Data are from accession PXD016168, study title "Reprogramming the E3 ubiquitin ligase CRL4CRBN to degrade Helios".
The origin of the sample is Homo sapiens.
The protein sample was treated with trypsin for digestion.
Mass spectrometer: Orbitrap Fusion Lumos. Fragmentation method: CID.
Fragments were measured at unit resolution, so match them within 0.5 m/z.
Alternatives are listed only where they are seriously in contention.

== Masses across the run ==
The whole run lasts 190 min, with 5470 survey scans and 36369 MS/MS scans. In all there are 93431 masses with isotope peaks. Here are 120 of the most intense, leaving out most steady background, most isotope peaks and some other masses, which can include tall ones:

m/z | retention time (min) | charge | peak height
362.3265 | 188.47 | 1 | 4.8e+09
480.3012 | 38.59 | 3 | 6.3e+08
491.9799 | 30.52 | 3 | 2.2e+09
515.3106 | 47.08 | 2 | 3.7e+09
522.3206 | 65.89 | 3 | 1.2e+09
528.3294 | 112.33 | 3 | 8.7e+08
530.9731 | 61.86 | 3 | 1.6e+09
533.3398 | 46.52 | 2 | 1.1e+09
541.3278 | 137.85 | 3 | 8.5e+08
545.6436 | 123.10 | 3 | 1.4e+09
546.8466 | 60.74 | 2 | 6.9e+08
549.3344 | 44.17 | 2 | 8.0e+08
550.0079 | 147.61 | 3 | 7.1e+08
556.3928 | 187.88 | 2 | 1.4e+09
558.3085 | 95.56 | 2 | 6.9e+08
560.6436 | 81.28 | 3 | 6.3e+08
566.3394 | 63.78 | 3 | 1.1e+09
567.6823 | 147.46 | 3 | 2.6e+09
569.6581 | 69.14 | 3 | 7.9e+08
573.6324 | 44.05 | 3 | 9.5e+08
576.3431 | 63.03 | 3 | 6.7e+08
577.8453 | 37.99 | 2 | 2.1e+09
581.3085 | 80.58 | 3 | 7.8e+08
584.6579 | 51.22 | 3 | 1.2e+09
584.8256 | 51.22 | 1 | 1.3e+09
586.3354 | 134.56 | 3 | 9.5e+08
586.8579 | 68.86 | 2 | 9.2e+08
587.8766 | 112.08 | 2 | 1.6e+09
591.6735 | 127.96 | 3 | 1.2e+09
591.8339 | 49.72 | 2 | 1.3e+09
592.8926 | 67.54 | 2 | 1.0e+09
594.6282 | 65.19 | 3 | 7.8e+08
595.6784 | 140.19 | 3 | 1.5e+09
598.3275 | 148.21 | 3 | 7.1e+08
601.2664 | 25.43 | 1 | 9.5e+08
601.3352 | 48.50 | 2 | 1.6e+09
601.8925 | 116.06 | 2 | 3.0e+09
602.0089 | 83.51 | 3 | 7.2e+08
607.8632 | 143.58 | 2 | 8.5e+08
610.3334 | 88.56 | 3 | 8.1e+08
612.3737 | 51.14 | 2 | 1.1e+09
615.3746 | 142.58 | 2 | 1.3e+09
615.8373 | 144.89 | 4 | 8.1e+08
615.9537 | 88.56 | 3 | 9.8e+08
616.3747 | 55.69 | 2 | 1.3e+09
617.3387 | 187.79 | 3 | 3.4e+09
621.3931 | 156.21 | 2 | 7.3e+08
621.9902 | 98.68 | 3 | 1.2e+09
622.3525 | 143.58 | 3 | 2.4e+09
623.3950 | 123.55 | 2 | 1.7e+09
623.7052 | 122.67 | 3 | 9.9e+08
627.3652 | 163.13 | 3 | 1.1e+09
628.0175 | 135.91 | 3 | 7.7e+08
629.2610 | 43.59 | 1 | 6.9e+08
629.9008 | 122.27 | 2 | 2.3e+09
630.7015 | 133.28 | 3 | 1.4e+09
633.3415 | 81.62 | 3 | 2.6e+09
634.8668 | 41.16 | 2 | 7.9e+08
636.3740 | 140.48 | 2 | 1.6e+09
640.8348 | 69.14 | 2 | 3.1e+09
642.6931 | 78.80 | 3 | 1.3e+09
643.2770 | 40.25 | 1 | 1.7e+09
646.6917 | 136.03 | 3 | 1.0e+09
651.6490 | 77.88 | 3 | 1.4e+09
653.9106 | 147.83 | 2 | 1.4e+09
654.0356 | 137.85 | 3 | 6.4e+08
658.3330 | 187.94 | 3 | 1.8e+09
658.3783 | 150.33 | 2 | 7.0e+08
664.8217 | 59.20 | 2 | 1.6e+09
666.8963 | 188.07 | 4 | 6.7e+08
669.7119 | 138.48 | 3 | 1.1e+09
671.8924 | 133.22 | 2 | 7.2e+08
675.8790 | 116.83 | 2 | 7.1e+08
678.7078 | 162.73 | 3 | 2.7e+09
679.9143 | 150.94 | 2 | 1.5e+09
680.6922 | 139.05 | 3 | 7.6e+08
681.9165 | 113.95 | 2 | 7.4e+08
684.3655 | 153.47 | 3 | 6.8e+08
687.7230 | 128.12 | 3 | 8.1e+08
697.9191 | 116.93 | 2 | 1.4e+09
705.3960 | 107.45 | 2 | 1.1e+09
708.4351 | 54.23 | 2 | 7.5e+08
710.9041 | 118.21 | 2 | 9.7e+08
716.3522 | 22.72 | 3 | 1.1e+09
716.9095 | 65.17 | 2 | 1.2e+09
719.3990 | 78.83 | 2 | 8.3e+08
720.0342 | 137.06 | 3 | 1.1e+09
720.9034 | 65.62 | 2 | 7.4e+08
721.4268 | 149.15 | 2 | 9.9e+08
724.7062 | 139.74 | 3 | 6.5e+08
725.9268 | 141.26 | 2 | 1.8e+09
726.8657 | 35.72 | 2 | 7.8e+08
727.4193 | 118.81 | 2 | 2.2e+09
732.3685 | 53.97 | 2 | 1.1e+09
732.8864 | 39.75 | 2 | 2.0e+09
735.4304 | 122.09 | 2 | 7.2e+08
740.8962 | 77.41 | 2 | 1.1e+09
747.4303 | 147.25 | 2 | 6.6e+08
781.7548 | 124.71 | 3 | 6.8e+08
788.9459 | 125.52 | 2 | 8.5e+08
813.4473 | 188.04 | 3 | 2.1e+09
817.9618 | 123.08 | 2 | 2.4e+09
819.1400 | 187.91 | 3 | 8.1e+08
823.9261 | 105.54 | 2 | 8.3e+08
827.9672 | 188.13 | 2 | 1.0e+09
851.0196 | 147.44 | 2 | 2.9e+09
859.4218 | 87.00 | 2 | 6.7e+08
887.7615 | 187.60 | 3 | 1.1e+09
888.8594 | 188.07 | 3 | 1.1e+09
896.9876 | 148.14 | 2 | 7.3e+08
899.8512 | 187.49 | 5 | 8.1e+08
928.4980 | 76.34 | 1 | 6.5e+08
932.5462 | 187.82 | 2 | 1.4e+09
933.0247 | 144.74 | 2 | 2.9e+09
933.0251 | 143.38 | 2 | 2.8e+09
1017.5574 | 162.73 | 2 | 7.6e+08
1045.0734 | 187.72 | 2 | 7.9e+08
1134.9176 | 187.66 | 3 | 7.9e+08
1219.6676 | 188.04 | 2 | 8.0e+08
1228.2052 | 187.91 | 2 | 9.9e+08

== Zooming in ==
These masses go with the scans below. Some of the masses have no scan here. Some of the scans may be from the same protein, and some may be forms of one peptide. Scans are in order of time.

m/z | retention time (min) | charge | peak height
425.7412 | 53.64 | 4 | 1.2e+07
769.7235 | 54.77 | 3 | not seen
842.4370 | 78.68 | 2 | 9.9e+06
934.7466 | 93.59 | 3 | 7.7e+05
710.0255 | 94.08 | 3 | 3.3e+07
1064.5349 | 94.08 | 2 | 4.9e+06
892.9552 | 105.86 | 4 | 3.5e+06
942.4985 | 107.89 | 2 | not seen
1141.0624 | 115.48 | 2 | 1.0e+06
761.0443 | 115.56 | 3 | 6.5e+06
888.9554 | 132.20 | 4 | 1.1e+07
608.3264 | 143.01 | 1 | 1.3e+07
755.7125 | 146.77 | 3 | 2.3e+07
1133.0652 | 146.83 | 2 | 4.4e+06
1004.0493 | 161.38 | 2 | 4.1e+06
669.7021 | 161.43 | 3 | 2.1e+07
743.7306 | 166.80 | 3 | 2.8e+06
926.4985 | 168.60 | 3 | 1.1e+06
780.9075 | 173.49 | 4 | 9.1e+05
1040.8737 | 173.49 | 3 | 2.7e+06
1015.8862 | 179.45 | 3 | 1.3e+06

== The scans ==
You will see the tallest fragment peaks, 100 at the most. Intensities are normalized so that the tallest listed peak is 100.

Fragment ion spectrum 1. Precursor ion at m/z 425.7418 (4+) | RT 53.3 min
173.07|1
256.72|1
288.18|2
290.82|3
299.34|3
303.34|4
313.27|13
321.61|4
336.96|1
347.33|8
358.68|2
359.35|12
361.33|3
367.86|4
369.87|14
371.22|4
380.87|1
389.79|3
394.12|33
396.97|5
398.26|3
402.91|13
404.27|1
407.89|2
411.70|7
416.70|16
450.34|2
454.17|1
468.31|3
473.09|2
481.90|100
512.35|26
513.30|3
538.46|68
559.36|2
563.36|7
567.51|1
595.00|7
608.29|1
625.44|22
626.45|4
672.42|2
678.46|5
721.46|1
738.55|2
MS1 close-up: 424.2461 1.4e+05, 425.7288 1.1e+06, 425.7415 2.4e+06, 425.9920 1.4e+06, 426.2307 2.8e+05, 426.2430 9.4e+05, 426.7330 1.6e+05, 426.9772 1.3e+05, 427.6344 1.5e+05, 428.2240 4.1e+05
Fragment ions: 468.31 = y(4); 303.34 = y(5)²⁺ +H; 367.86 = y(6)²⁺ +E; 481.90 = y(8)²⁺ +LD; 538.46 = y(9)²⁺ +L; 595.00 = y(10)²⁺ +I; 398.26 = b(2) +(tmt)-PA; 512.35 = b(3) +N; 625.44 = b(4) +I; 313.27 = b(4)²⁺; 369.87 = b(5)²⁺ +L; 450.34 = y(4)-H2O; 299.34 = a(1); 513.30 = b(3) M+1; 626.45 = b(4) M+1
Candidate: (tmt)-PANILLDEHGHVR (prob. 0.99)
Source protein: Beta-adrenergic receptor kinase 1 (GRK2, P25098)

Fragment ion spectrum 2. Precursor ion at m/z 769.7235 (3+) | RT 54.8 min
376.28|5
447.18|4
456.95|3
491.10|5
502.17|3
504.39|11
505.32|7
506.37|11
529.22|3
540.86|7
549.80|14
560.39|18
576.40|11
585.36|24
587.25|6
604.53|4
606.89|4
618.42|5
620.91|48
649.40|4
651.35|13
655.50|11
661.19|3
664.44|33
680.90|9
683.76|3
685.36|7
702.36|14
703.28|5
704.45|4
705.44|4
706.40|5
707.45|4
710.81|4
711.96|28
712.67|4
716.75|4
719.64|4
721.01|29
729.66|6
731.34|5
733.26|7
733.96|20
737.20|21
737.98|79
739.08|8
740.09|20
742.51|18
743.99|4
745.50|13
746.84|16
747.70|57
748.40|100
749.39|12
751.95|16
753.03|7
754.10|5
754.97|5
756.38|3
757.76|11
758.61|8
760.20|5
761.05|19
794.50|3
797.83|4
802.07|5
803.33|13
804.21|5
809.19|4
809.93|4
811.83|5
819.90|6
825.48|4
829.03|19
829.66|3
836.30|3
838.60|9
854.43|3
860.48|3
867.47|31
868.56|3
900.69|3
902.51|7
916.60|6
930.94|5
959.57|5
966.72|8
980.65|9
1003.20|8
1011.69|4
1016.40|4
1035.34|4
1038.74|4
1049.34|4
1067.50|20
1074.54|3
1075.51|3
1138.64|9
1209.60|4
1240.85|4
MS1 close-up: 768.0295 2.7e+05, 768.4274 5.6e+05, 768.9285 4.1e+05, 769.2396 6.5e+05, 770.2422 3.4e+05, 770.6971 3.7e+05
Fragment ions: 447.18 = y(5); 504.39 = y(6) +G; 651.35 = y(7) +M(ox); 867.47 = y(9) +TD; 980.65 = y(10) +L; 1067.50 = y(11) +S; 1138.64 = y(12) +A; 1209.60 = y(13) +A; 756.38 = b(5); 1011.69 = b(8) +LAA; 506.37 = b(8)²⁺; 549.80 = b(9)²⁺ +S; 585.36 = b(10)²⁺ +A; 1240.85 = b(11) +A; 620.91 = b(11)²⁺; 664.44 = b(12)²⁺ +S; 721.01 = b(13)²⁺ +L; 829.03 = b(15)²⁺ +TD; 748.40 = y(8)-H2O; 655.50 = b(12)-H2O²⁺; 749.39 = y(8)-H2O M+1; 868.56 = y(9) M+1
Candidate: (tmt)-RPSGELAASAASLTDM(ox)GGSAGR (prob. 0.99)
Source protein: Suppressor of cytokine signaling 7 (SOCS7, O14512)

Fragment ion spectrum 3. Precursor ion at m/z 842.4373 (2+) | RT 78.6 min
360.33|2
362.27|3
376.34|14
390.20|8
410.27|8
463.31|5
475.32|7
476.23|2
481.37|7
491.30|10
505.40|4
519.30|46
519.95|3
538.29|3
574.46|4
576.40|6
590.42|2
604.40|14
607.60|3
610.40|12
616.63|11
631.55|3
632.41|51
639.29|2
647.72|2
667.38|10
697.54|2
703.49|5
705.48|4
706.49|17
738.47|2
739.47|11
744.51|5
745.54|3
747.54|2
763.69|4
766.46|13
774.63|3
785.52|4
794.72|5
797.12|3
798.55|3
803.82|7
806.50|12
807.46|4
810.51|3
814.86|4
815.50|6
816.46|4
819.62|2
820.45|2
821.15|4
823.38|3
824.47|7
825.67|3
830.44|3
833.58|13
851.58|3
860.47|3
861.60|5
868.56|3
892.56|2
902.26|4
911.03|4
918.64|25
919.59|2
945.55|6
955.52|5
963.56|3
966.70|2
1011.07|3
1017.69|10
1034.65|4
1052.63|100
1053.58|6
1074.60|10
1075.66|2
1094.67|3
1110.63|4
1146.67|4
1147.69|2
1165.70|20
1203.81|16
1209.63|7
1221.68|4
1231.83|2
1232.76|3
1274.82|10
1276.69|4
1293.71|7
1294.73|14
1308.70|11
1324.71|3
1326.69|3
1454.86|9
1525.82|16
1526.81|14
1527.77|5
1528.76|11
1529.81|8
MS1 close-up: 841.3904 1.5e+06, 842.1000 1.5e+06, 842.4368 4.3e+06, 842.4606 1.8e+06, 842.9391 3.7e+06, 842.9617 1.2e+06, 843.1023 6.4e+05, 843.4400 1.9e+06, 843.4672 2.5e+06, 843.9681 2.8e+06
Fragment ions: 376.34 = y(1) +K(tmt); 463.31 = y(2) +S; 610.40 = y(3) +F; 739.47 = y(4) +E; 868.56 = y(5) +E; 955.52 = y(6) +S; 1052.63 = y(7) +P; 1165.70 = y(8) +I; 1294.73 = y(9) +E; 390.20 = b(1) +(tmt)-C(cam); 519.30 = b(2) +E; 632.41 = b(3) +I; 945.55 = b(6) +PSE; 1074.60 = b(7) +E; 1221.68 = b(8) +F; 1308.70 = b(9) +S; 851.58 = y(5)-NH3; 1034.65 = y(7)-H2O; 1276.69 = y(9)-H2O; 798.55 = b(5)-H2O; 362.27 = a(1); 491.30 = a(2); 604.40 = a(3); 833.58 = p-H2O²⁺; 1053.58 = y(7) M+1; 1075.66 = b(7) M+1
Candidate: (tmt)-C(cam)EIPSEEFSK(tmt) (prob. 0.99)
Source protein: Asparagine synthetase domain-containing protein 1 (ASNSD1, Q9NWL6)

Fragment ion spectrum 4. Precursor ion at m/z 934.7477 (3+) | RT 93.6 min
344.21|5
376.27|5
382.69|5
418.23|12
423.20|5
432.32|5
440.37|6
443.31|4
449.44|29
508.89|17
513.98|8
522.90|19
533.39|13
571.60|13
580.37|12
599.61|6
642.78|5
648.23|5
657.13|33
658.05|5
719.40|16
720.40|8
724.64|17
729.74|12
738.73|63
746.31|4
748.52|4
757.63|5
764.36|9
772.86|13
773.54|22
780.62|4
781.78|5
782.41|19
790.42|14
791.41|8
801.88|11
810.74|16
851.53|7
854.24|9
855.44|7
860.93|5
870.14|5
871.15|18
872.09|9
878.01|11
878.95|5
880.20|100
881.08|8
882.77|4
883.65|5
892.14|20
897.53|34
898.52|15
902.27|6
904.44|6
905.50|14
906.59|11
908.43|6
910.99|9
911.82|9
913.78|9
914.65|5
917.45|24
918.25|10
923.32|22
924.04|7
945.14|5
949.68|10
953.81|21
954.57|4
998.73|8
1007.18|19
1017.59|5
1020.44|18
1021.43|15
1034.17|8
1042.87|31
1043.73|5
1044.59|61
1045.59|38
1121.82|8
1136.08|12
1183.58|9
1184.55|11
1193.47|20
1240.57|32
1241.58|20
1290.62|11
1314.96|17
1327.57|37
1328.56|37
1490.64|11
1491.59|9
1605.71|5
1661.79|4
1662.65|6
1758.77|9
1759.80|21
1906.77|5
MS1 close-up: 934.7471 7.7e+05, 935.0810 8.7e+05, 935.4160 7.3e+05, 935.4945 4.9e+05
Fragment ions: 418.23 = y(3) +QDR; 533.39 = y(4) +D; 719.40 = y(5) +W; 790.42 = y(6) +A; 905.50 = y(7) +D; 1020.44 = y(8) +D; 1183.58 = y(9) +Y; 1240.57 = y(10) +G; 1327.57 = y(11) +S; 1490.64 = y(12) +Y; 1661.79 = y(14) +GN; 1758.77 = y(15) +P; 880.20 = y(15)²⁺; 953.81 = y(16)²⁺ +F; 344.21 = b(1) +(tmt)-N; 443.31 = b(2) +V; 580.37 = b(3) +H; 897.53 = b(6) +TTD; 449.44 = b(6)²⁺; 1044.59 = b(7) +F; 522.90 = b(7)²⁺; 571.60 = b(8)²⁺ +P; 657.13 = b(10)²⁺ +GN; 738.73 = b(11)²⁺ +Y; 810.74 = b(13)²⁺ +SG; 892.14 = b(14)²⁺ +Y; 949.68 = b(15)²⁺ +D; 1007.18 = b(16)²⁺ +D; 1042.87 = b(17)²⁺ +A; 1193.47 = b(19)²⁺ +WD; 1314.96 = b(21)²⁺ +QD; 801.88 = b(13)-NH3²⁺ or b(13)-H2O²⁺; 720.40 = y(5) M+1; 791.41 = y(6) M+1; 898.52 = b(6) M+1; 1021.43 = y(8) M+1; 1045.59 = b(7) M+1; 1241.58 = y(10) M+1; 1328.56 = y(11) M+1; 1491.59 = y(12) M+1
Candidate: (tmt)-NVHTTDFPGNYSGYDDAWDQDR (prob. 0.99)
Source protein: DNA-directed RNA polymerases I and III subunit RPAC1 (POLR1C, O15160)

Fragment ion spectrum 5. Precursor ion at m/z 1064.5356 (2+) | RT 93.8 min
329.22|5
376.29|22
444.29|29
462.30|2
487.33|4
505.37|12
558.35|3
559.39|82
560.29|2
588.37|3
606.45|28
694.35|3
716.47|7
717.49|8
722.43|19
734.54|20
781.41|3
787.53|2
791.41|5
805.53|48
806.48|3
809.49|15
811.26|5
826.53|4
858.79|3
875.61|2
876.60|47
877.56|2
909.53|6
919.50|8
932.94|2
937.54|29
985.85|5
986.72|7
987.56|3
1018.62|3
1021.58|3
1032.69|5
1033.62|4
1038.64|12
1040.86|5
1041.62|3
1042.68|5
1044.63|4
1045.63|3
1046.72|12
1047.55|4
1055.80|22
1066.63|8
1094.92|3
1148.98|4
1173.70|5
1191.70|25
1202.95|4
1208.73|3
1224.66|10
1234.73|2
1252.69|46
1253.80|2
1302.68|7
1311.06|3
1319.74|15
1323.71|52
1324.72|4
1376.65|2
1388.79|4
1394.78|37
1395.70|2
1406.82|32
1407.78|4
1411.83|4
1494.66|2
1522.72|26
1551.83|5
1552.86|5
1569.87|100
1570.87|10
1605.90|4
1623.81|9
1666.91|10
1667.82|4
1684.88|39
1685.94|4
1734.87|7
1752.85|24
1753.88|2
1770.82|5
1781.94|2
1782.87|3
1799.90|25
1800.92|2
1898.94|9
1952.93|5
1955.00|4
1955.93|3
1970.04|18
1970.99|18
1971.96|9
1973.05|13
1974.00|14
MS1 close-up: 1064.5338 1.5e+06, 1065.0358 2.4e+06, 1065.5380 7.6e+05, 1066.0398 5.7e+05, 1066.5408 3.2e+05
Fragment ions: 376.29 = y(1) +K(tmt); 505.37 = y(2) +E; 606.45 = y(3) +T; 734.54 = y(4) +Q; 805.53 = y(5) +A; 876.60 = y(6) +A; 1191.70 = y(8) +EW; 1319.74 = y(9) +Q; 1406.82 = y(10) +S; 1569.87 = y(11) +Y; 1684.88 = y(12) +D; 1799.90 = y(13) +D; 329.22 = b(1) +(tmt)-V; 444.29 = b(2) +D; 559.39 = b(3) +D; 722.43 = b(4) +Y; 809.49 = b(5) +S; 937.54 = b(6) +Q; 1066.63 = b(7) +E; 1252.69 = b(8) +W; 1323.71 = b(9) +A; 1394.78 = b(10) +A; 1522.72 = b(11) +Q; 1623.81 = b(12) +T; 1752.85 = b(13) +E; 487.33 = y(2)-H2O; 588.37 = y(3)-H2O; 716.47 = y(4)-H2O; 717.49 = y(4)-NH3; 787.53 = y(5)-H2O; 1044.63 = y(7)-H2O; 1173.70 = y(8)-H2O; 1302.68 = y(9)-NH3; 1388.79 = y(10)-H2O; 1551.83 = y(11)-H2O; 1666.91 = y(12)-H2O; 1781.94 = y(13)-H2O; 791.41 = b(5)-H2O; 919.50 = b(6)-H2O; 1234.73 = b(8)-H2O; 1376.65 = b(10)-H2O; 1605.90 = b(12)-H2O; 1734.87 = b(13)-H2O; 694.35 = a(4); 781.41 = a(5); 909.53 = a(6); 1038.64 = a(7); 1224.66 = a(8); 1055.80 = p-H2O²⁺; 560.29 = b(3) M+1; 806.48 = y(5) M+1; 877.56 = y(6) M+1; 1253.80 = b(8) M+1; 1324.72 = b(9) M+1; 1395.70 = b(10) M+1; 1407.78 = y(10) M+1; 1570.87 = y(11) M+1; 1685.94 = y(12) M+1; 1753.88 = b(13) M+1; 1800.92 = y(13) M+1
Candidate: (tmt)-VDDYSQEWAAQTEK(tmt) (prob. 0.99)
Source protein: DNA-directed RNA polymerase I subunit RPA1 (POLR1A, O95602)

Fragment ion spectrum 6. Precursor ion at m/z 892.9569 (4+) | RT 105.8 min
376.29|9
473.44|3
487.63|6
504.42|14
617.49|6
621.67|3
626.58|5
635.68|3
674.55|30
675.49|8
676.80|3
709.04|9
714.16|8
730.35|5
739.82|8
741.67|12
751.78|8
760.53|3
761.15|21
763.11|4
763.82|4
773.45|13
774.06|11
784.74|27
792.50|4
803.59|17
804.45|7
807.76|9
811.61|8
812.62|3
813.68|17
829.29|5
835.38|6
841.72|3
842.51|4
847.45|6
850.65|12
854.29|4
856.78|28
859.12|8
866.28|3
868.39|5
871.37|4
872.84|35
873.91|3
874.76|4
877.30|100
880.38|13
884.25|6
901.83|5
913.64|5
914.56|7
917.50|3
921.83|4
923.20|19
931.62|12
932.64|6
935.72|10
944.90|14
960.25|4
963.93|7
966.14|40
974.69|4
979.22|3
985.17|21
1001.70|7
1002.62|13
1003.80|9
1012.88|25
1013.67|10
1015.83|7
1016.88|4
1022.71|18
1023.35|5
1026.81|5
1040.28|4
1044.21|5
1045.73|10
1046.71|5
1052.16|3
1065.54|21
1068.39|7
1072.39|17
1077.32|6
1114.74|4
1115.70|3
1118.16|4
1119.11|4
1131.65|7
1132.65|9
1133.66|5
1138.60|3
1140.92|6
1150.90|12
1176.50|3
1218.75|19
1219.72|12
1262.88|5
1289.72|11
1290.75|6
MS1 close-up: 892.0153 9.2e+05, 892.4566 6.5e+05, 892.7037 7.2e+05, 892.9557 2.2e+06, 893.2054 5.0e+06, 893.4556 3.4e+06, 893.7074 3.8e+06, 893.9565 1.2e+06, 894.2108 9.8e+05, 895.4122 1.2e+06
Fragment ions: 376.29 = y(1) +K(tmt); 504.42 = y(2) +Q; 617.49 = y(3) +L; 674.55 = y(4) +G; 803.59 = y(5) +E; 931.62 = y(6) +Q; 1002.62 = y(7) +A; 1218.75 = y(9) +SE; 1289.72 = y(10) +A; 1012.88 = y(16)²⁺; 1077.32 = y(17)²⁺ +E; 1150.90 = y(18)²⁺ +M(ox); 1262.88 = y(20)²⁺ +SH; 473.44 = b(3) +(tmt)-SVG; 811.61 = b(6) +PLQ; 974.69 = b(7) +Y; 1045.73 = b(8) +A; 1132.65 = b(9) +S; 709.04 = b(11)²⁺ +HM(ox); 773.45 = b(12)²⁺ +E; 935.72 = b(15)²⁺ +PQV; 1072.39 = b(17)²⁺ +C(cam)L; 784.74 = b(19)³⁺ +HA; 856.78 = b(21)³⁺ +SE; 880.38 = b(22)³⁺ +A; 923.20 = b(23)³⁺ +Q; 966.14 = b(24)³⁺ +E; 985.17 = b(25)³⁺ +G; 1022.71 = b(26)³⁺ +L; 1065.54 = b(27)³⁺ +Q; 913.64 = y(6)-H2O; 877.30 = b(14)-H2O²⁺; 675.49 = y(4) M+1; 804.45 = y(5) M+1; 812.62 = b(6) M+1; 932.64 = y(6) M+1; 1003.80 = y(7) M+1; 1046.71 = b(8) M+1; 1133.66 = b(9) M+1; 1290.75 = y(10) M+1
Candidate: (tmt)-SVGPLQYASHM(ox)EPQVC(cam)LHASEAQEGLQK(tmt) (prob. 0.99)
Source protein: Vacuolar ATPase assembly protein VMA22 (VMA22, Q96NT0)

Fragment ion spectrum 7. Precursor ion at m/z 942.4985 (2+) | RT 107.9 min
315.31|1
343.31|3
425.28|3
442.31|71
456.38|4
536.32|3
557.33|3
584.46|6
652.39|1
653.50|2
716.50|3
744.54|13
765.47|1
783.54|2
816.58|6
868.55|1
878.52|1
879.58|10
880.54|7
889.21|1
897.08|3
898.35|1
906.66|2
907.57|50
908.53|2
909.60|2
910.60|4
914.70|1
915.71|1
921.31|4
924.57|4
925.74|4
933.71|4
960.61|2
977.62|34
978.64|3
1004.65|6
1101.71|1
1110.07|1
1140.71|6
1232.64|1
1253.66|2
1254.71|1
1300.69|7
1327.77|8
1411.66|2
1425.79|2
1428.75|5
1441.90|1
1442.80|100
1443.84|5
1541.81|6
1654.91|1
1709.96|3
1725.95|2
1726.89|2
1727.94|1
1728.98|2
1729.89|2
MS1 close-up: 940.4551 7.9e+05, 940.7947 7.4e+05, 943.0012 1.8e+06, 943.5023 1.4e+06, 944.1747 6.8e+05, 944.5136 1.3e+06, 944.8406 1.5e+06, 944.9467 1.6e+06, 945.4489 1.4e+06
Fragment ions: 442.31 = y(4); 557.33 = y(5) +D; 977.62 = y(9); 1140.71 = y(10) +Y; 1300.69 = y(11) +C(cam); 1428.75 = y(12) +Q; 1541.81 = y(13) +L; 343.31 = b(1) +(tmt)-L; 456.38 = b(2) +L; 584.46 = b(3) +Q; 744.54 = b(4) +C(cam); 907.57 = b(5) +Y; 1004.65 = b(6) +P; 1101.71 = b(7) +P; 1327.77 = b(9) +PE; 1442.80 = b(10) +D; 1709.96 = b(13) +PAV; 425.28 = y(4)-NH3; 765.47 = y(7)-H2O; 1411.66 = y(12)-NH3; 1425.79 = b(10)-NH3; 315.31 = a(1); 716.50 = a(4); 879.58 = a(5); 933.71 = p-H2O²⁺; 908.53 = b(5) M+1; 978.64 = y(9) M+1; 1443.84 = b(10) M+1
Candidate: (tmt)-LLQC(cam)YPPPEDPAVR (prob. 0.99)
Source protein: Isoform 2 of AP-2 complex subunit alpha-2 (AP2A2, O94973-2) (or a close relative)

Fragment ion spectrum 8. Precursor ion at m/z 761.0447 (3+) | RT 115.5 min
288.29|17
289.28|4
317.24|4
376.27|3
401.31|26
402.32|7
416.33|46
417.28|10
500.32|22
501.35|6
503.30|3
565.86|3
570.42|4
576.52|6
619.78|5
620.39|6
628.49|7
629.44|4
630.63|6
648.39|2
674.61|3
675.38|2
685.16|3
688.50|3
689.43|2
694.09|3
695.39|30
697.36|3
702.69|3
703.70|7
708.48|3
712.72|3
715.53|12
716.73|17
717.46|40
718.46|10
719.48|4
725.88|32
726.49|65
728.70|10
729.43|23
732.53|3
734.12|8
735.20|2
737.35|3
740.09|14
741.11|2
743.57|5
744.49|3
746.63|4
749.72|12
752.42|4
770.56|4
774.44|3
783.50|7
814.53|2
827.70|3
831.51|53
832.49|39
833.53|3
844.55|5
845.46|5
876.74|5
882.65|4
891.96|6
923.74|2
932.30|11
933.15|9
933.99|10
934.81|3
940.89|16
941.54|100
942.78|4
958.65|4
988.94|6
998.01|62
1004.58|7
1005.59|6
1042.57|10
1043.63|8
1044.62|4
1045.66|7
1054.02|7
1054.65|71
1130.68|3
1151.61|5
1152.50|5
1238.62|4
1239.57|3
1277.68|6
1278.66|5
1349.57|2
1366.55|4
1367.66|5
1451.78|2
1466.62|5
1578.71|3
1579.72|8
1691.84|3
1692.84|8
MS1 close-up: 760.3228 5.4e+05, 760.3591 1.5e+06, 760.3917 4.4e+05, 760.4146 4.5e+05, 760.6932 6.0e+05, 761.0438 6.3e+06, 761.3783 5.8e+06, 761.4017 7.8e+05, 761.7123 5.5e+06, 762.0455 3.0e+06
Fragment ions: 288.29 = y(2) +IR; 401.31 = y(3) +I; 500.32 = y(4) +V; 628.49 = y(5) +Q; 715.53 = y(6) +S; 844.55 = y(7) +E; 1004.58 = y(8) +C(cam); 1151.61 = y(9) +M(ox); 576.52 = y(9)²⁺; 1238.62 = y(10) +S; 619.78 = y(10)²⁺; 725.88 = y(12)²⁺ +PD; 317.24 = b(1) +(tmt)-S; 416.33 = b(2) +V; 570.42 = b(4) +PG; 717.46 = b(5) +F; 831.51 = b(6) +N; 1130.68 = b(9) +PDS; 565.86 = b(9)²⁺; 1277.68 = b(10) +M(ox); 940.89 = b(15)²⁺; 1054.02 = b(17)²⁺ +II; 932.30 = b(15)-H2O²⁺; 402.32 = y(3) M+1; 417.28 = b(2) M+1; 501.35 = y(4) M+1; 629.44 = y(5) M+1; 718.46 = b(5) M+1; 1239.57 = y(10) M+1; 1278.66 = b(10) M+1
Candidate: (tmt)-SVPGFNPDSM(ox)C(cam)ESQVIIR (prob. 0.99)
Source protein: DNA-directed RNA polymerase I subunit RPA1 (POLR1A, O95602)

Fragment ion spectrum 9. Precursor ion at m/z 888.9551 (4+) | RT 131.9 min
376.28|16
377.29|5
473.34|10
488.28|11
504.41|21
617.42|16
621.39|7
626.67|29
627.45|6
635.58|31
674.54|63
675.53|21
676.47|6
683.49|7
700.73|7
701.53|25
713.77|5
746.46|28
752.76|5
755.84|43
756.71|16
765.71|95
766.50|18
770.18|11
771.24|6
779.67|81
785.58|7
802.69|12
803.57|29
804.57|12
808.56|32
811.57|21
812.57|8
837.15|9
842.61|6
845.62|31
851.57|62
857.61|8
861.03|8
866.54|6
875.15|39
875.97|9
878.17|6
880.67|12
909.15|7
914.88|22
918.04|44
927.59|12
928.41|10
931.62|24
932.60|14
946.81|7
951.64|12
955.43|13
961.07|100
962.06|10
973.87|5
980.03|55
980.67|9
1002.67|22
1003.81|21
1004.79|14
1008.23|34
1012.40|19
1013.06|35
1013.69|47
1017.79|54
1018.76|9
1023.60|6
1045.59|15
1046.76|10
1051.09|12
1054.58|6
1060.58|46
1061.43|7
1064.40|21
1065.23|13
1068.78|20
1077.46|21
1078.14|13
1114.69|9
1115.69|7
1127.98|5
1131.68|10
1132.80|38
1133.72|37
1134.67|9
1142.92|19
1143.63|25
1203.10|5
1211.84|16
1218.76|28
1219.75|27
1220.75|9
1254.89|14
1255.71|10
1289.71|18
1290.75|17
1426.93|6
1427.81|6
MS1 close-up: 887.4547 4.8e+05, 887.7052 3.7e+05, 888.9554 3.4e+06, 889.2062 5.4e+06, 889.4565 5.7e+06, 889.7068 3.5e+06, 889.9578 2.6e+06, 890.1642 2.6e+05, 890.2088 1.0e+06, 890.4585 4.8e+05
Against scan 6, the neutral mass is about 16.01 Da lighter. Recurring here: that scan's y(3), y(4), y(5), y(6), y(7), y(9), y(10) and y(17)²⁺. Moved by the same mass, divided by the ion's charge: scan 6's b(12)²⁺ to 765.71, b(15)²⁺ to 927.59, b(17)²⁺ to 1064.40, b(21)³⁺ to 851.57, b(22)³⁺ to 875.15.
Fragment ions: 376.28 = y(1) +K(tmt); 504.41 = y(2) +Q; 617.42 = y(3) +L; 674.54 = y(4) +G; 803.57 = y(5) +E; 931.62 = y(6) +Q; 1002.67 = y(7) +A; 1131.68 = y(8) +E; 1218.76 = y(9) +S; 1289.71 = y(10) +A; 1426.93 = y(11) +H; 1077.46 = y(17)²⁺; 1142.92 = y(18)²⁺ +M; 1254.89 = y(20)²⁺ +SH; 837.15 = y(20)³⁺; 473.34 = b(3) +(tmt)-SVG; 683.49 = b(5) +PL; 811.57 = b(6) +Q; 1045.59 = b(8) +YA; 635.58 = b(10)²⁺ +SH; 765.71 = b(12)²⁺ +ME; 878.17 = b(14)²⁺ +PQ; 927.59 = b(15)²⁺ +V; 1064.40 = b(17)²⁺ +C(cam)L; 755.84 = b(18)³⁺ +H; 1211.84 = b(20)²⁺ +AS; 851.57 = b(21)³⁺ +E; 875.15 = b(22)³⁺ +A; 785.58 = y(5)-H2O; 1114.69 = b(9)-H2O or y(8)-NH3; 1132.80 = b(9) or b(18)²⁺; 377.29 = y(1) M+1; 675.53 = y(4) M+1; 804.57 = y(5) M+1; 812.57 = b(6) M+1; 932.60 = y(6) M+1; 1046.76 = b(8) M+1; 1219.75 = y(9) M+1; 1290.75 = y(10) M+1; 1427.81 = y(11) M+1
Candidate: (tmt)-SVGPLQYASHMEPQVC(cam)LHASEAQEGLQK(tmt) (prob. 0.99)
Source protein: Vacuolar ATPase assembly protein VMA22 (VMA22, Q96NT0)

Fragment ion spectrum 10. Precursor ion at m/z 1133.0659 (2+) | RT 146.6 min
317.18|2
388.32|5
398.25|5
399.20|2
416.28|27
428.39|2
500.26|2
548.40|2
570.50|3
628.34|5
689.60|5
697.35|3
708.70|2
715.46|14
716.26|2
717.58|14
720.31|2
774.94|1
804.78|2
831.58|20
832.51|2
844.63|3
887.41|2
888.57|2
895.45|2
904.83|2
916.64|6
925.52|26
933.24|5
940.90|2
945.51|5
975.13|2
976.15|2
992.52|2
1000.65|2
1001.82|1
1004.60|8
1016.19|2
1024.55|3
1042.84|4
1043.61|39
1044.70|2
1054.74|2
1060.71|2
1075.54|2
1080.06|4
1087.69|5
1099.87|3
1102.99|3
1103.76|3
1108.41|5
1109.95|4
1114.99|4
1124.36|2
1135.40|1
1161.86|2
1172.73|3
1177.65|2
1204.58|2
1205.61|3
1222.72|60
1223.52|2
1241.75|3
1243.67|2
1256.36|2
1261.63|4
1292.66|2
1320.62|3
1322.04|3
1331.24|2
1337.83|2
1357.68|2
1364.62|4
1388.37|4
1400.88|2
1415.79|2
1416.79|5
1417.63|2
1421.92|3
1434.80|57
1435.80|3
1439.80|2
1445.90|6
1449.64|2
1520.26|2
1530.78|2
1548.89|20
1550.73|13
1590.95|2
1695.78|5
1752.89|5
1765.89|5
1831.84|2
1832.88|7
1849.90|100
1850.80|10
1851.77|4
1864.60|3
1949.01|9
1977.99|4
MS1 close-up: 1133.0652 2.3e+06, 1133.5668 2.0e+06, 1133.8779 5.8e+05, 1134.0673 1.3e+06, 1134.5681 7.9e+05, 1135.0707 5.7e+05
Relative to scan 8, this peptide measures about 16.00 Da lighter. Shared peaks include that scan's b(2), b(4), b(5), b(6), y(5), y(6), y(7) and y(8). Moved by the same mass: scan 8's b(10) to 1261.63, y(10) to 1222.72.
Fragment ions: 628.34 = y(5); 715.46 = y(6) +S; 844.63 = y(7) +E; 1004.60 = y(8) +C(cam); 1222.72 = y(10) +SM; 1434.80 = y(12) +PD; 1548.89 = y(13) +N; 1695.78 = y(14) +F; 1752.89 = y(15) +G; 1849.90 = y(16) +P; 925.52 = y(16)²⁺; 1949.01 = y(17) +V; 975.13 = y(17)²⁺; 416.28 = b(2) +(tmt)-SV; 570.50 = b(4) +PG; 717.58 = b(5) +F; 831.58 = b(6) +N; 1043.61 = b(8) +PD; 1261.63 = b(10) +SM; 1550.73 = b(12) +C(cam)E; 1765.89 = b(14) +SQ; 1977.99 = b(16) +VI; 1205.61 = y(10)-NH3; 1320.62 = y(11)-NH3; 1416.79 = y(12)-H2O; 1530.78 = y(13)-H2O; 1831.84 = y(16)-H2O; 1832.88 = y(16)-NH3; 398.25 = b(2)-H2O; 1243.67 = b(10)-H2O; 388.32 = a(2); 689.60 = a(5); 832.51 = b(6) M+1; 1044.70 = b(8) M+1; 1435.80 = y(12) M+1; 1850.80 = y(16) M+1
Candidate: (tmt)-SVPGFNPDSMC(cam)ESQVIIR (prob. 0.99)
Source protein: DNA-directed RNA polymerase I subunit RPA1 (POLR1A, O95602)

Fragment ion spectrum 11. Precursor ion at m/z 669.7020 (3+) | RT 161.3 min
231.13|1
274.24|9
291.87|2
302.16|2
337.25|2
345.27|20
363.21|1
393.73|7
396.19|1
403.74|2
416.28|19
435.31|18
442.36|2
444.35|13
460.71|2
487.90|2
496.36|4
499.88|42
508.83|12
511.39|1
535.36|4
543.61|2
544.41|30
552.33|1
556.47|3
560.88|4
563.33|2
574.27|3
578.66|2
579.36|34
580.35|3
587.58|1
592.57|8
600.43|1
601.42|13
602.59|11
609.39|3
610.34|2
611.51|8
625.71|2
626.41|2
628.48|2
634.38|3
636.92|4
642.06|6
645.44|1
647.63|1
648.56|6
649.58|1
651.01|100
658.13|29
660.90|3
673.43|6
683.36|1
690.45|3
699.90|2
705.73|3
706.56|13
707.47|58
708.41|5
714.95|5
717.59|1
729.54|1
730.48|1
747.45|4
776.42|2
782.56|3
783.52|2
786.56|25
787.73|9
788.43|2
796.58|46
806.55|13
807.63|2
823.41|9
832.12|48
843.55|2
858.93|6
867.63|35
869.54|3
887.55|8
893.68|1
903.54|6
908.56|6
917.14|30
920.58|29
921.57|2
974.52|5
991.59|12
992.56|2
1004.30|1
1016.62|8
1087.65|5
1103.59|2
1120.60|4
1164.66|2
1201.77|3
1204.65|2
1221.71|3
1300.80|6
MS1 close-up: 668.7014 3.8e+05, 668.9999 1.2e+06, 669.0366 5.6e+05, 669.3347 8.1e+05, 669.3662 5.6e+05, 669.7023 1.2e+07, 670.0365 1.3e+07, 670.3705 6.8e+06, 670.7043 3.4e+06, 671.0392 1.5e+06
Fragment ions: 274.24 = y(2) +VR; 345.27 = y(3) +A; 416.28 = y(4) +A; 579.36 = y(5) +Y; 707.47 = y(6) +Q; 806.55 = y(7) +V; 920.58 = y(8) +N; 991.59 = y(9) +A; 496.36 = y(9)²⁺; 1120.60 = y(10) +E; 560.88 = y(10)²⁺; 1221.71 = y(11) +T; 611.51 = y(11)²⁺; 673.43 = b(4); 786.56 = b(5) +L; 887.55 = b(6) +T; 444.35 = b(6)²⁺; 1016.62 = b(7) +E; 508.83 = b(7)²⁺; 1087.65 = b(8) +A; 544.41 = b(8)²⁺; 1201.77 = b(9) +N; 601.42 = b(9)²⁺; 1300.80 = b(10) +V; 651.01 = b(10)²⁺; 714.95 = b(11)²⁺ +Q; 796.58 = b(12)²⁺ +Y; 832.12 = b(13)²⁺ +A; 867.63 = b(14)²⁺ +A; 917.14 = b(15)²⁺ +V; 690.45 = y(6)-NH3; 903.54 = y(8)-NH3; 974.52 = y(9)-NH3; 1103.59 = y(10)-NH3; 1204.65 = y(11)-NH3; 869.54 = b(6)-H2O; 535.36 = b(8)-H2O²⁺; 580.35 = y(5) M+1; 708.41 = y(6) M+1; 787.73 = b(5) M+1; 807.63 = y(7) M+1; 921.57 = y(8) M+1; 992.56 = y(9) M+1
Candidate: (tmt)-VLC(cam)ALTEANVQYAAVR (prob. 0.99)
Source protein: Tyrosine-protein phosphatase non-receptor type 23 (PTPN23, Q9H3S7)

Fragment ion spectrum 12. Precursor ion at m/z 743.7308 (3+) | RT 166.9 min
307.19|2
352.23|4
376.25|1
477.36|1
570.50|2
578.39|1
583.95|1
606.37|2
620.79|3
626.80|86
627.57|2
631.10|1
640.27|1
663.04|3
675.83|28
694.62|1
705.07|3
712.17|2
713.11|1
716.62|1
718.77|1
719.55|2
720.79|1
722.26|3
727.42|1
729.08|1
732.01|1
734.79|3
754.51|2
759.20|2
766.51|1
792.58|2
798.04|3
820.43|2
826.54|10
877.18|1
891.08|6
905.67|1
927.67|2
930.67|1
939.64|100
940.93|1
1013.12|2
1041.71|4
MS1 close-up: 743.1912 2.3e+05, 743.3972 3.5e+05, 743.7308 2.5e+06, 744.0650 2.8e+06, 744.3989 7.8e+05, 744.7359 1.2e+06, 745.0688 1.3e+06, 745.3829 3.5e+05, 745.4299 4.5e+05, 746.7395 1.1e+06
Fragment ions: 754.51 = y(11)²⁺; 798.04 = y(12)²⁺ +S; 826.54 = y(13)²⁺ +G; 891.08 = y(14)²⁺ +E; 939.64 = y(15)²⁺ +P; 626.80 = y(15)³⁺; 1013.12 = y(16)²⁺ +F; 675.83 = y(16)³⁺; 1041.71 = y(17)²⁺ +G; 352.23 = b(3) +FGF; 722.26 = b(7)
Candidate: FGFPEGSVELYAEK(tmt)VATR (prob. 0.99)
Source protein: Small ribosomal subunit protein uS3 (RPS3, P23396)

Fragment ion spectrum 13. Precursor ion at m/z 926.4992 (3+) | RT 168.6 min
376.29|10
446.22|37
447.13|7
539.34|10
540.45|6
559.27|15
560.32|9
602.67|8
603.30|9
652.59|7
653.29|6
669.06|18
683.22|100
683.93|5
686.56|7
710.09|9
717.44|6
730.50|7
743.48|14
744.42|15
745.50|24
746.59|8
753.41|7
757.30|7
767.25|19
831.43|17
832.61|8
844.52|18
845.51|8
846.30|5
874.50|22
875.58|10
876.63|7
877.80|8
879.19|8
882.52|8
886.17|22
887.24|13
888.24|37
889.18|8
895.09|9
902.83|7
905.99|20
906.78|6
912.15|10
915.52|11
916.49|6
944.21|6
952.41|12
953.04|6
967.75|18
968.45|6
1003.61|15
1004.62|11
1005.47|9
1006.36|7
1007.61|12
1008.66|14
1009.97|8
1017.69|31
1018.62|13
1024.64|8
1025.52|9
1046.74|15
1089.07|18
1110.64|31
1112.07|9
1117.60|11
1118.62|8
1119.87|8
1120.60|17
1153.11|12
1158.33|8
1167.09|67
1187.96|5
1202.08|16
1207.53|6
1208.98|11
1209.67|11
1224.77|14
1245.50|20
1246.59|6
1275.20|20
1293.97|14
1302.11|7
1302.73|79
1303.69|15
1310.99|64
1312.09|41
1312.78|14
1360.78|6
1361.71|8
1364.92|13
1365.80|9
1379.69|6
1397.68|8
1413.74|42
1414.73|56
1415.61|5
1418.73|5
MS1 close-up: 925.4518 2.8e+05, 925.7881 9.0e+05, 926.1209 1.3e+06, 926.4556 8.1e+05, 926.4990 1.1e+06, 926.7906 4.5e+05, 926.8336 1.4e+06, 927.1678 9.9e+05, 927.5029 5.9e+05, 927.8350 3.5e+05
Fragment ions: 730.50 = y(6); 1003.61 = y(8) +SW; 1117.60 = y(9) +N; 1245.50 = y(10) +Q; 1413.74 = y(12) +PA; 886.17 = y(13)²⁺ +K(tmt); 967.75 = y(14)²⁺ +Y; 1167.09 = y(17)²⁺ +LWV; 446.22 = b(2) +(tmt)-TD; 745.50 = b(4) +LW; 844.52 = b(5) +V; 1007.61 = b(6) +Y; 1364.92 = b(7) +K(tmt); 683.22 = b(7)²⁺; 767.25 = b(9)²⁺ +PA; 831.43 = b(10)²⁺ +Q; 888.24 = b(11)²⁺ +N; 1024.64 = b(13)²⁺ +SW; 1089.07 = b(14)²⁺ +Q; 1153.11 = b(15)²⁺ +Q; 559.27 = b(3) or y(9)²⁺; 447.13 = b(2) M+1; 746.59 = b(4) M+1; 845.51 = b(5) M+1; 1004.62 = y(8) M+1; 1118.62 = y(9) M+1; 1246.59 = y(10) M+1; 1365.80 = b(7) M+1
Candidate: (tmt)-TDLWVYK(tmt)PAQNSWQQLADR (prob. 0.99)
Source protein: Kelch repeat and BTB domain-containing protein 6 (KBTBD6, Q86V97)

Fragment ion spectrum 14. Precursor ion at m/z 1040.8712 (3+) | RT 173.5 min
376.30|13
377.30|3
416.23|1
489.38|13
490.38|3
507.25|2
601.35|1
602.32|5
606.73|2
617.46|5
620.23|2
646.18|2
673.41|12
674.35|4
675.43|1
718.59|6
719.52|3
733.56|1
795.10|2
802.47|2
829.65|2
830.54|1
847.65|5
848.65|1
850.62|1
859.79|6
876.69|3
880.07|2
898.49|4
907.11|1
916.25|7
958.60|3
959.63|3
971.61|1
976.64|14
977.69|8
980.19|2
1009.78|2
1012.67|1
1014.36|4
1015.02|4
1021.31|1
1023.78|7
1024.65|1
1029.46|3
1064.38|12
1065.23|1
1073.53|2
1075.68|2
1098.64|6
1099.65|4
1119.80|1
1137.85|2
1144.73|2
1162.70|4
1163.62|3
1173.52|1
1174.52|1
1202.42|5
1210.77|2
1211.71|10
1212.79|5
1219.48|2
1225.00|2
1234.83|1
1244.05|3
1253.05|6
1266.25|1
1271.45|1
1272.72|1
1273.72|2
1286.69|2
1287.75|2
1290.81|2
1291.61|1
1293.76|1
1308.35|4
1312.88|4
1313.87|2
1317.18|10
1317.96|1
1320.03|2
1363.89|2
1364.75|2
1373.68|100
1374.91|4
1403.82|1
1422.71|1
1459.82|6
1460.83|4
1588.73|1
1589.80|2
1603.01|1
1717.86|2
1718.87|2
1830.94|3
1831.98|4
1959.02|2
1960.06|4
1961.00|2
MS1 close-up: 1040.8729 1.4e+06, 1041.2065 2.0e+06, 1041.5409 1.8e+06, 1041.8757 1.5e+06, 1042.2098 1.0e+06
Fragment ions: 376.30 = y(1) +K(tmt); 489.38 = y(2) +I; 617.46 = y(3) +Q; 718.59 = y(4) +T; 847.65 = y(5) +E; 976.64 = y(6) +E; 1075.68 = y(7) +V; 1162.70 = y(8) +S; 1290.81 = y(9) +Q; 1225.00 = y(19)²⁺; 602.32 = b(4); 673.41 = b(5) +A; 898.49 = b(7) +PQ; 1098.64 = b(9) +SL; 1211.71 = b(10) +L; 1312.88 = b(11) +T; 1459.82 = b(12) +M(ox); 795.10 = b(13)²⁺ +E; 1717.86 = b(14) +E; 1830.94 = b(15) +I; 916.25 = b(15)²⁺; 1959.02 = b(16) +Q; 1023.78 = b(17)²⁺ +S; 958.60 = y(6)-H2O; 1064.38 = b(18)-H2O²⁺; 377.30 = y(1) M+1; 490.38 = y(2) M+1; 674.35 = b(5) M+1; 719.52 = y(4) M+1; 848.65 = y(5) M+1; 977.69 = y(6) M+1; 1099.65 = b(9) M+1; 1163.62 = y(8) M+1; 1212.79 = b(10) M+1; 1291.61 = y(9) M+1; 1313.87 = b(11) M+1; 1460.83 = b(12) M+1
Candidate: (tmt)-GEGEAPQSLLTM(ox)EEIQSVEETQIK(tmt) (prob. 0.99)
Source protein: Beta-adrenergic receptor kinase 1 (GRK2, P25098)

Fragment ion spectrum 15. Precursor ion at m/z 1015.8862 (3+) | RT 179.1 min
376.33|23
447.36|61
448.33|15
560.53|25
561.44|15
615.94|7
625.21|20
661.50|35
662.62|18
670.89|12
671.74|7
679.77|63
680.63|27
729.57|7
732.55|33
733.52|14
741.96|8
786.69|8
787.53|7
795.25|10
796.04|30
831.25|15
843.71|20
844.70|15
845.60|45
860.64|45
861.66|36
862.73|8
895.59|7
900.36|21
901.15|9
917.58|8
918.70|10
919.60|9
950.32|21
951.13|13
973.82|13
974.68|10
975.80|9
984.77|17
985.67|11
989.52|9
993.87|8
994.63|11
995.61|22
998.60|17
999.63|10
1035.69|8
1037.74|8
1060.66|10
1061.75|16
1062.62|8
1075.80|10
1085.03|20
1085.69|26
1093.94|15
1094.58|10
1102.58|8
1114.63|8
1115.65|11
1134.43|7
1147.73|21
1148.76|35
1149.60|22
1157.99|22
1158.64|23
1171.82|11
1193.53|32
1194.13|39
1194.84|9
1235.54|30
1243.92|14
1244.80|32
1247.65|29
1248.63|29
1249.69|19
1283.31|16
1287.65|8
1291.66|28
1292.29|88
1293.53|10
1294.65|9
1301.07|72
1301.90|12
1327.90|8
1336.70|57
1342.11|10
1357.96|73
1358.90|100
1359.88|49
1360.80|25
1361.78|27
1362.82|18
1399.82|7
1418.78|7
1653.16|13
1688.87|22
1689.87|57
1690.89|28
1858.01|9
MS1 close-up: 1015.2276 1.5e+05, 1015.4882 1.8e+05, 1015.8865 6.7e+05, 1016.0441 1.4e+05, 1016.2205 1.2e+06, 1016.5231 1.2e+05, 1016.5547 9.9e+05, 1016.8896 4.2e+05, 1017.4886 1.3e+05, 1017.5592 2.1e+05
Fragment ions: 376.33 = y(1) +K(tmt); 447.36 = y(2) +A; 560.53 = y(3) +I; 661.50 = y(4) +T; 732.55 = y(5) +A; 860.64 = y(6) +Q; 973.82 = y(7) +I; 1060.66 = y(8) +S; 1147.73 = y(9) +S; 1357.96 = y(11) +PI; 679.77 = y(11)²⁺; 843.71 = y(15)²⁺; 900.36 = y(16)²⁺ +L; 1247.65 = b(11); 1688.87 = b(16); 993.87 = b(19)²⁺ +PIS; 1093.94 = b(21)²⁺ +SI; 1157.99 = b(22)²⁺ +Q; 1193.53 = b(23)²⁺ +A; 1243.92 = b(24)²⁺ +T; 1399.82 = b(13)-H2O; 984.77 = b(19)-H2O²⁺; 1148.76 = b(22)-H2O²⁺ or b(10); 448.33 = y(2) M+1; 662.62 = y(4) M+1; 733.52 = y(5) M+1; 974.68 = y(7) M+1
Candidate: NHLPQDSQDLVLGGDVPISSIQATIAK(tmt) (prob. 0.99)
Source protein: Tyrosine-protein phosphatase non-receptor type 23 (PTPN23, Q9H3S7)

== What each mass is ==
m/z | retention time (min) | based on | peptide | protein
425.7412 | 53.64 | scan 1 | (tmt)-PANILLDEHGHVR | GRK2
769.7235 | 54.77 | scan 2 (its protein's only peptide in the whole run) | (tmt)-RPSGELAASAASLTDM(ox)GGSAGR | SOCS7 (rests on one peptide)
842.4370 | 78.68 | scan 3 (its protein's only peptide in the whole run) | (tmt)-C(cam)EIPSEEFSK(tmt) | ASNSD1 (rests on one peptide)
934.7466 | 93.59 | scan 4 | (tmt)-NVHTTDFPGNYSGYDDAWDQDR | POLR1C
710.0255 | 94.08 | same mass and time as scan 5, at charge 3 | (tmt)-VDDYSQEWAAQTEK(tmt) | POLR1A
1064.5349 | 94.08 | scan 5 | (tmt)-VDDYSQEWAAQTEK(tmt) | POLR1A
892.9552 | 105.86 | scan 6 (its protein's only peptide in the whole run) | (tmt)-SVGPLQYASHM(ox)EPQVC(cam)LHASEAQEGLQK(tmt) | VMA22 (rests on one peptide)
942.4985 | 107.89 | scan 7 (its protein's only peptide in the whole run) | (tmt)-LLQC(cam)YPPPEDPAVR | AP2A2 (or a close relative) (rests on one peptide)
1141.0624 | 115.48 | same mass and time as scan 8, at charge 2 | (tmt)-SVPGFNPDSM(ox)C(cam)ESQVIIR | POLR1A
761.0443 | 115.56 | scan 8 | (tmt)-SVPGFNPDSM(ox)C(cam)ESQVIIR | POLR1A
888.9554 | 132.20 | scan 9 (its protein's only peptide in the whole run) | (tmt)-SVGPLQYASHMEPQVC(cam)LHASEAQEGLQK(tmt) | VMA22 (rests on one peptide)
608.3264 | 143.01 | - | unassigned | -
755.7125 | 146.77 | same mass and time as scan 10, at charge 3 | (tmt)-SVPGFNPDSMC(cam)ESQVIIR | POLR1A
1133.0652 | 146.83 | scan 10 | (tmt)-SVPGFNPDSMC(cam)ESQVIIR | POLR1A
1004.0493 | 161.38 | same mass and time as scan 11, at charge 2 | (tmt)-VLC(cam)ALTEANVQYAAVR | PTPN23
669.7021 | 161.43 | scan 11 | (tmt)-VLC(cam)ALTEANVQYAAVR | PTPN23
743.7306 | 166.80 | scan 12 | FGFPEGSVELYAEK(tmt)VATR | RPS3
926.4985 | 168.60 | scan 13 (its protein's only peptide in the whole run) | (tmt)-TDLWVYK(tmt)PAQNSWQQLADR | KBTBD6 (rests on one peptide)
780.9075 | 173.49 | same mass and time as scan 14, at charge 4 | (tmt)-GEGEAPQSLLTM(ox)EEIQSVEETQIK(tmt) | GRK2
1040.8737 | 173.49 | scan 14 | (tmt)-GEGEAPQSLLTM(ox)EEIQSVEETQIK(tmt) | GRK2
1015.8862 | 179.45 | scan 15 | NHLPQDSQDLVLGGDVPISSIQATIAK(tmt) | PTPN23

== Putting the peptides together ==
- Scans 1 and 14: 2 peptides of Beta-adrenergic receptor kinase 1 (GRK2, P25098). These scans cover residues 320-332 and 592-615 of its 689 residues.
- Scans 5, 8 and 10: 2 peptides of DNA-directed RNA polymerase I subunit RPA1 (POLR1A, O95602). These scans cover residues 723-740 and 1167-1180 of its 1720 residues.
- Scans 11 and 15: 2 peptides of Tyrosine-protein phosphatase non-receptor type 23 (PTPN23, Q9H3S7). These scans cover residues 626-641 and 1478-1504 of its 1636 residues.